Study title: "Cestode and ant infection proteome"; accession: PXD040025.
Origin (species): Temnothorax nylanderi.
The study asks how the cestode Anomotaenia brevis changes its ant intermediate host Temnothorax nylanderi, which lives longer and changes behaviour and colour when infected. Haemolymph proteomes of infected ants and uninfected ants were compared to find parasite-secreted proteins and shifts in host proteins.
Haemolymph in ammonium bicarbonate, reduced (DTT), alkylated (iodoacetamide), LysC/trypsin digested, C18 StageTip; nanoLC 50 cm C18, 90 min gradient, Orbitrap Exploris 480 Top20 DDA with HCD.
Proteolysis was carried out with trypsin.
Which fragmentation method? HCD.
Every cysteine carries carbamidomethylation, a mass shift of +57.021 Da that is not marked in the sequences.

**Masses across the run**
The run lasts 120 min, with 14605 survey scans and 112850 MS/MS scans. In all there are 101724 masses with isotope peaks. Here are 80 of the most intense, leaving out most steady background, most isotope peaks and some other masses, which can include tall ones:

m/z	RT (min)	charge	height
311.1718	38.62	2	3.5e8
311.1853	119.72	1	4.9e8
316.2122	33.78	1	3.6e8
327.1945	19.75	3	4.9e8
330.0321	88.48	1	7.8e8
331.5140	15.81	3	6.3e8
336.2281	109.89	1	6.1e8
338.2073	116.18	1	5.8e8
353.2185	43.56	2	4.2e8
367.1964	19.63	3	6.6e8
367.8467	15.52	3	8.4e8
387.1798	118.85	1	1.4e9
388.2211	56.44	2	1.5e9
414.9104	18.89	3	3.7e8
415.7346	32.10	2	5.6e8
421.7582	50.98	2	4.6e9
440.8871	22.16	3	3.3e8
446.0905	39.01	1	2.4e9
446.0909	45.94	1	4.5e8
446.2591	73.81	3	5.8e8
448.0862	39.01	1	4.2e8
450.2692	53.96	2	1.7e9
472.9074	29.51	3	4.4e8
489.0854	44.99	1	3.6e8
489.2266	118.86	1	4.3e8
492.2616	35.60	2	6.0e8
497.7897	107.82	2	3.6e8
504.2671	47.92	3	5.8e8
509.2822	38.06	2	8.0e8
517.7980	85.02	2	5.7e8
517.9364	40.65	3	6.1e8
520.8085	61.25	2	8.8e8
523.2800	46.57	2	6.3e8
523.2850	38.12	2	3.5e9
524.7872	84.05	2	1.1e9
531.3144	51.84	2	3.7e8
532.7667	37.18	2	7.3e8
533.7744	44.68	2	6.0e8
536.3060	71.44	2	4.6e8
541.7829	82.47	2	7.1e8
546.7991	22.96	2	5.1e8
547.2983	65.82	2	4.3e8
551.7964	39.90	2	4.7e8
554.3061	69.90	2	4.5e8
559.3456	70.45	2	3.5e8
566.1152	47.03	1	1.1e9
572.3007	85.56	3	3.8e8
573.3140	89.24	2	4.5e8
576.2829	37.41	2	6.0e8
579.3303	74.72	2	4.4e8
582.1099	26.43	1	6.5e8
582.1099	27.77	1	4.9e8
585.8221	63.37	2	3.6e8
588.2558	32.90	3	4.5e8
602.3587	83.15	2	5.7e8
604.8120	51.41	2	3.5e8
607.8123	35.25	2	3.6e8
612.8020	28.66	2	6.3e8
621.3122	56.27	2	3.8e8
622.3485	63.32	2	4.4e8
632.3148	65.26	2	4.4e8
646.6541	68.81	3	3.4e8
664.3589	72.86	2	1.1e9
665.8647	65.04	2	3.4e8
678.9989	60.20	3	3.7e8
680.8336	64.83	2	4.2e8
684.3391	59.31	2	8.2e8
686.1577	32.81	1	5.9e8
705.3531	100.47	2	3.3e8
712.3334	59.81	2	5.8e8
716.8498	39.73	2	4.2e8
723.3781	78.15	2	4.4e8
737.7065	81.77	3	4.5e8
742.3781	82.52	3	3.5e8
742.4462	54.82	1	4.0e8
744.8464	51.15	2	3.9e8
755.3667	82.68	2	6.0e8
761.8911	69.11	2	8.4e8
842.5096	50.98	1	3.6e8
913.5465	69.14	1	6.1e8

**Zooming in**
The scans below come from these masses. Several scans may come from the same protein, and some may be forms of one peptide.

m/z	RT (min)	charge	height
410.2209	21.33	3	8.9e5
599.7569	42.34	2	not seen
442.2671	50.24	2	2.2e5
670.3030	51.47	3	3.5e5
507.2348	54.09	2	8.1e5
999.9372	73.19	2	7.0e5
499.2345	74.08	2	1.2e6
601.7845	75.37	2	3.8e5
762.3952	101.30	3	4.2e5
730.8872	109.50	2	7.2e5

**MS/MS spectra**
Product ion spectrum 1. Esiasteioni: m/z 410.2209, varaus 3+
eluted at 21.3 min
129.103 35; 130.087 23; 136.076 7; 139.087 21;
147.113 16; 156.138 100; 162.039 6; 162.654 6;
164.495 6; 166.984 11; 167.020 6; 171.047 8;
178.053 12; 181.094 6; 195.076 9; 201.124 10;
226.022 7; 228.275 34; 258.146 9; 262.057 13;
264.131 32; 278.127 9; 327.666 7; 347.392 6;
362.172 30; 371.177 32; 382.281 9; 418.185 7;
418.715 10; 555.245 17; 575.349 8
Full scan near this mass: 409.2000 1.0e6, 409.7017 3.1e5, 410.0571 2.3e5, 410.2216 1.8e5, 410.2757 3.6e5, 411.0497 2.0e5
Labelled peaks:
| m/z | ion |
|---|---|
| 129.10 | y1-H2O |
| 371.18 | b6++ |
| 362.17 | b6-H2O++ |
| 130.09 | y1-NH3 |
| 555.25 | b4 |
| 147.11 | y1 |
| 418.72 | b7-H2O++ |
| 258.15 | y2-H2O |
| 278.13 | b4++ |
| 575.35 | y5 |
| 418.19 | b3 |
| 327.67 | b5++ |
Ranked matches:
#1 RCTHVSLVEK - 85%

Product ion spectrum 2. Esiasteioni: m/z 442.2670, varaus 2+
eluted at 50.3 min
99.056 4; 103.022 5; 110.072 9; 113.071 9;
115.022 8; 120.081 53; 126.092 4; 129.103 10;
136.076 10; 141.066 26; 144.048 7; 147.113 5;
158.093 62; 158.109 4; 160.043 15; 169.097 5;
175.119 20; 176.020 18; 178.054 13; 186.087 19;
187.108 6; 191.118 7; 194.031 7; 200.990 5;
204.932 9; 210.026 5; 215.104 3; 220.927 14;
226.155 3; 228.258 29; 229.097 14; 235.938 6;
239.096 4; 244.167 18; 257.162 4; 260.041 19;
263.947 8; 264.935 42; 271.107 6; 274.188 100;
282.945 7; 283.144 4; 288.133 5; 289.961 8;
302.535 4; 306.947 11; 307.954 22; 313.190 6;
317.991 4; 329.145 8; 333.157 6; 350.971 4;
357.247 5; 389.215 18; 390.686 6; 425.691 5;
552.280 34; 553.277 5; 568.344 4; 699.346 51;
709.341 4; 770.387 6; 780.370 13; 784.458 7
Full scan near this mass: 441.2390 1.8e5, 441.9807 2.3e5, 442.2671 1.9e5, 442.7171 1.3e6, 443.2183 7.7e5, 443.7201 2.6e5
Labelled peaks:
| m/z | ion |
|---|---|
| 244.17 | y2 |
| 129.10 | y1-H2O |
| 329.15 | b3 |
| 784.46 | y7 |
| 187.11 | a2 |
| 147.11 | y1 |
| 357.25 | y3 |
| 226.16 | y2-H2O |
| 215.10 | b2 |
Ranked matches:
#1 VDNVVLPK - 90%
Probably mixed in: NAFYDVR (2+), giving y1 175.12, b2 186.09, y2 274.19, b3 333.16, y3 389.22, y4 552.28, y5 699.35, y6 770.39

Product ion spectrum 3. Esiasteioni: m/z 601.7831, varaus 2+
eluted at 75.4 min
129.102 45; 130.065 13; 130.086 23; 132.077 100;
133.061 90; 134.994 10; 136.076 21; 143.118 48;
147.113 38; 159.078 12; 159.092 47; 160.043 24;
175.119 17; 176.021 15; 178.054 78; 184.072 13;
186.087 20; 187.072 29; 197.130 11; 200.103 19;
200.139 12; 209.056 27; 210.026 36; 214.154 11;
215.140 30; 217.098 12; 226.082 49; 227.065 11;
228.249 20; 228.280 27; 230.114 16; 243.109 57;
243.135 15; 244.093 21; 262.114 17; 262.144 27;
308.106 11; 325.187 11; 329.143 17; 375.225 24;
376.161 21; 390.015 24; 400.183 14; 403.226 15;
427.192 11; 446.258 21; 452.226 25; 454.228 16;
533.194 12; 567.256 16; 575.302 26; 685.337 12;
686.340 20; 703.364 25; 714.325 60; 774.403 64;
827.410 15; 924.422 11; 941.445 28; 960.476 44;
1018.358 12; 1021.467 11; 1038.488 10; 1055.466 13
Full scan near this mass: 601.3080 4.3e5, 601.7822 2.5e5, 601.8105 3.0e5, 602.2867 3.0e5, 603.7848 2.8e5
Labelled peaks:
| m/z | ion |
|---|---|
| 714.33 | y5 |
| 941.45 | y7 |
| 452.23 | y3 |
| 136.08 | immonium Y |
| 376.16 | b3 |
| 262.11 | b2 |
| 175.12 | y1 |
| 567.26 | y4 |
| 827.41 | y6 |
| 924.42 | y7-NH3 |
Ranked matches:
#1 FNNIFDYNR - 90%

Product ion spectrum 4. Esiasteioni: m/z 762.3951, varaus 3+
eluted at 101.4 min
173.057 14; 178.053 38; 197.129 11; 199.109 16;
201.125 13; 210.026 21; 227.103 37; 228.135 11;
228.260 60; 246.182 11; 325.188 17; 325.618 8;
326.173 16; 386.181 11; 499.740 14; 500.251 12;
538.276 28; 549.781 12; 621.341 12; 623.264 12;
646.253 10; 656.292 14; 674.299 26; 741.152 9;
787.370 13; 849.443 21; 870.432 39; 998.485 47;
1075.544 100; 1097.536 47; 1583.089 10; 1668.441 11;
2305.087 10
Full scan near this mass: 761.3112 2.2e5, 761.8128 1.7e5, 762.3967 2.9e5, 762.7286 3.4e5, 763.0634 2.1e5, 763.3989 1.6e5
Labelled peaks:
| m/z | ion |
|---|---|
| 1075.54 | y10 |
| 998.49 | b9 |
| 1097.54 | b10 |
| 870.43 | b8 |
| 227.10 | b2-NH3 |
| 538.28 | y10++ |
| 674.30 | b6 |
| 849.44 | y8 |
| 325.19 | internal PVQ |
| 326.17 | internal PEV |
| 499.74 | b9++ |
| 656.29 | b6-H2O |
| 201.13 | y2-NH3 |
| 621.34 | y6 |
| 386.18 | b7++ |
| 228.14 | internal VQ |
| 197.13 | internal PV |
Ranked matches:
#1 KDDVESPVQVLPEVENAFAAK - 90%

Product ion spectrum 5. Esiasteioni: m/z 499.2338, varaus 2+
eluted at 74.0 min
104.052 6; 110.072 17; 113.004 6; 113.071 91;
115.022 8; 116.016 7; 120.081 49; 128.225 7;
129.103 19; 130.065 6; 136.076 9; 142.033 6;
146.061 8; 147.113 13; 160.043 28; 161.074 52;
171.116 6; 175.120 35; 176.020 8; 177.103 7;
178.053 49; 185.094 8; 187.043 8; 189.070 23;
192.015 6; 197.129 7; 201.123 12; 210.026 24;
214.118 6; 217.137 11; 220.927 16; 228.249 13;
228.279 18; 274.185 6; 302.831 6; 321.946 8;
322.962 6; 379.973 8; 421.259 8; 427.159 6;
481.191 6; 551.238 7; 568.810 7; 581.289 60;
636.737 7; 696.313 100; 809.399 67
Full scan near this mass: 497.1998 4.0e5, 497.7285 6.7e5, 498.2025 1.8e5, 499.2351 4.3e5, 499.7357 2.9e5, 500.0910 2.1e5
Labelled peaks:
| m/z | ion |
|---|---|
| 696.31 | y5 |
| 809.40 | y6 |
| 581.29 | y4 |
| 161.07 | a2 |
| 120.08 | immonium F |
| 175.12 | y1 |
| 189.07 | b2 |
| 421.26 | y3 |
| 104.05 | immonium M |
| 274.19 | y2 |
Ranked matches:
#1 GMIDCFVR - 99%

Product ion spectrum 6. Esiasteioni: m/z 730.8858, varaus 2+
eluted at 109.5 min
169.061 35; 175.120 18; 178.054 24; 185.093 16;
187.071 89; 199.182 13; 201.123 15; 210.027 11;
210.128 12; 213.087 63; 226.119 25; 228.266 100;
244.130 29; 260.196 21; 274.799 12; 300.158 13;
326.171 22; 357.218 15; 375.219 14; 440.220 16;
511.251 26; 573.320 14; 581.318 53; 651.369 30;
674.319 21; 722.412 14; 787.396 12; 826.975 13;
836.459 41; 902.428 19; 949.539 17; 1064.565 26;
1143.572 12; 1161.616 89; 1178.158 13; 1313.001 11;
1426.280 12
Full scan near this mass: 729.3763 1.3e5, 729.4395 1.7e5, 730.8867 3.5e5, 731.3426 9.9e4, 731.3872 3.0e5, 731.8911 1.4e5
Labelled peaks:
| m/z | ion |
|---|---|
| 187.07 | b2 |
| 1161.62 | y10 |
| 213.09 | internal PD |
| 581.32 | y10++ |
| 836.46 | y7 |
| 169.06 | b2-H2O |
| 651.37 | y5 |
| 244.13 | internal DK |
| 511.25 | internal PDLNA |
| 1064.57 | y9 |
| 326.17 | internal LPD |
| 674.32 | internal PDLNAY |
| 260.20 | y2 |
| 949.54 | y8 |
| 185.09 | internal PD-CO |
| 357.22 | y3-H2O |
| 375.22 | y3 |
| 722.41 | y6 |
| 300.16 | b3 |
Ranked matches:
#1 EGLPDLNAYLDKL - 99%

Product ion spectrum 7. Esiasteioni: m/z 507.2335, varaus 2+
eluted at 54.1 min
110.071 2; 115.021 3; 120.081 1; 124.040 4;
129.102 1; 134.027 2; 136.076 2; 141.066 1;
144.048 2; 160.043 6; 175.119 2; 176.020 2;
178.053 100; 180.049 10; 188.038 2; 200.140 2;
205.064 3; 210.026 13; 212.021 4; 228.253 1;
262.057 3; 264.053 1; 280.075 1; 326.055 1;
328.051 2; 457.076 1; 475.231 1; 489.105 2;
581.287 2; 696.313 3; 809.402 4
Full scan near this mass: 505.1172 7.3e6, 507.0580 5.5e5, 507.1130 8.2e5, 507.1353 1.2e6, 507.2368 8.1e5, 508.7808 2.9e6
Relative to scan 5, the neutral mass is about 16.00 Da heavier. Shared peaks include scan 5's y1, y4, y5 and y6. Shifted by that mass: that scan's b2 to 205.06.
Labelled peaks:
| m/z | ion |
|---|---|
| 809.40 | y6 |
| 696.31 | y5 |
| 205.06 | b2 |
| 581.29 | y4 |
| 175.12 | y1 |
| 120.08 | immonium F |
| 475.23 | precursor-CH4SO++ |
| 141.07 | b2-CH4SO |
Ranked matches:
#1 GM(ox)IDCFVR - 90%

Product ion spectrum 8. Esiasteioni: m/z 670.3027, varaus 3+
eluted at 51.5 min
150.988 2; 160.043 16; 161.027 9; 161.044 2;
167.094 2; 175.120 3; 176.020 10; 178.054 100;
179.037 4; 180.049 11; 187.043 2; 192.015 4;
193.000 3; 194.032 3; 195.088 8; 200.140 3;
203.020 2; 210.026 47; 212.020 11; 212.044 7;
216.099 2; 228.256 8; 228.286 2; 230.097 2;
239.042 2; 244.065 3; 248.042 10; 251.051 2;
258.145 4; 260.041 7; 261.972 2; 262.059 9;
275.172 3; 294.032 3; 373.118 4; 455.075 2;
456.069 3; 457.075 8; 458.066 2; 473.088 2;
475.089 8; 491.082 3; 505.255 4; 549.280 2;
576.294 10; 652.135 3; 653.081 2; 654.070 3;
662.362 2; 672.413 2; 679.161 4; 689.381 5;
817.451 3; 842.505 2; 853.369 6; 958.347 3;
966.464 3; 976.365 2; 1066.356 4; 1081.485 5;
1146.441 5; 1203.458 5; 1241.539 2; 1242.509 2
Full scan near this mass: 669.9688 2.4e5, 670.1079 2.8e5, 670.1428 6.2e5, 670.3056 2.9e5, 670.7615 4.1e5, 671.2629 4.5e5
Labelled peaks:
| m/z | ion |
|---|---|
| 576.29 | y5 |
| 689.38 | y6 |
| 505.26 | y4 |
| 175.12 | y1 |
| 958.35 | b9-H2O |
| 976.37 | b9 |
Ranked matches:
#1 EFDHTSDGSSQQLAGCLR selected as M+1 - 90%

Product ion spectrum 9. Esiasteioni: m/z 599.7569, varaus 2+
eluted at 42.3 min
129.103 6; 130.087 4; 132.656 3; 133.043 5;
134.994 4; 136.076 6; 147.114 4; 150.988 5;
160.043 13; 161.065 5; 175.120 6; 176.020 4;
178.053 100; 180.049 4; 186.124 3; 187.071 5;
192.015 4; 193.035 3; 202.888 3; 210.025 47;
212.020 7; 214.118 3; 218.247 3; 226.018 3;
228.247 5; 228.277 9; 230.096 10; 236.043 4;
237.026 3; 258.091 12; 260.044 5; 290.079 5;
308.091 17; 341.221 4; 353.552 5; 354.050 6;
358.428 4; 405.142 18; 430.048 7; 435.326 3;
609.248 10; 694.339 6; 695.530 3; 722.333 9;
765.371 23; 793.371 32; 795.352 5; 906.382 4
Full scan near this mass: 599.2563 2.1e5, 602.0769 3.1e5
Labelled peaks:
| m/z | ion |
|---|---|
| 793.37 | b6 |
| 765.37 | a6 |
| 405.14 | y3 |
| 308.09 | y2 |
| 609.25 | b4 |
| 722.33 | b5 |
| 694.34 | a5 |
| 136.08 | immonium Y |
| 290.08 | y2-H2O |
| 133.04 | immonium C(cam) |
Ranked matches:
#1 YRCELAPCE selected as M+1 - 98%

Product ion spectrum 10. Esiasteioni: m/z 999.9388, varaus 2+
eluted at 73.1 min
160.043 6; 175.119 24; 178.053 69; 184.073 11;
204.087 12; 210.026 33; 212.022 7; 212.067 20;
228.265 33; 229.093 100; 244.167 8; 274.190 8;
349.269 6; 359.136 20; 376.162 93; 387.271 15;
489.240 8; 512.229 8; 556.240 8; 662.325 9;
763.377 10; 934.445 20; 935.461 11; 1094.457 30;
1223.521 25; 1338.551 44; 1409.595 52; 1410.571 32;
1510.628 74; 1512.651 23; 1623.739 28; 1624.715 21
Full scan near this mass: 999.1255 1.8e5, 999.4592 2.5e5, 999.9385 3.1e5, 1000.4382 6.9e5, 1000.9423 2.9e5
Labelled peaks:
| m/z | ion |
|---|---|
| 229.09 | b2 |
| 376.16 | b3 |
| 1510.63 | y13 |
| 1409.60 | y12 |
| 1338.55 | y11 |
| 1094.46 | y9 |
| 1623.74 | y14 |
| 1223.52 | y10 |
| 175.12 | y1 |
| 934.45 | y8 |
| 212.07 | b2-NH3 |
| 359.14 | b3-NH3 |
| 387.27 | y3 |
| 763.38 | y6 |
| 662.33 | y5 |
| 489.24 | b4 |
| 274.19 | y2 |
Ranked matches:
#1 NNFLTADECGNTCDIVR - 99%

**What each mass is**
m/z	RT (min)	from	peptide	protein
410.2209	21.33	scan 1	RCTHVSLVEK	Spondin-1 (A0A4S2KC62)
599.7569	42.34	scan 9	YRCELAPCE selected as M+1	Spondin-1 (A0A4S2KC62)
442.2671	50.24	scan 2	VDNVVLPK	Protein ERGIC-53 (A0A6J1PST2)
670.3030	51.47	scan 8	EFDHTSDGSSQQLAGCLR selected as M+1	Protein ERGIC-53 (A0A6J1PST2)
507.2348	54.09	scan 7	GM(ox)IDCFVR	ADP/ATP translocase (A0A6J1RDL6)
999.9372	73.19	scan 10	NNFLTADECGNTCDIVR	Spondin-1 (A0A4S2KC62)
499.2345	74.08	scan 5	GMIDCFVR	ADP/ATP translocase (A0A6J1RDL6)
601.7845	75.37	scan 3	FNNIFDYNR	Spondin-1 (A0A4S2KC62)
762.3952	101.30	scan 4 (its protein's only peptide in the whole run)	KDDVESPVQVLPEVENAFAAK	poly(A)-specific ribonuclease (A0A4S2J9W4) (rests on one peptide)
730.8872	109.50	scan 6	EGLPDLNAYLDKL	Translation elongation factor 2 (A0A6J1QEW7)

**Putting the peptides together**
- Scans 1, 3, 9 and 10: 4 peptides of Spondin-1 (DBV15_02595, A0A4S2KC62, Temnothorax longispinosus). These scans cover residues 559-567, 1449-1458, 1581-1597 and 1676-1684 of its 1684 residues.
- Scans 2 and 8: 2 peptides of Protein ERGIC-53 (LOC112454718, A0A6J1PST2, Temnothorax curvispinosus). These scans cover residues 161-178 and 219-226 of its 495 residues.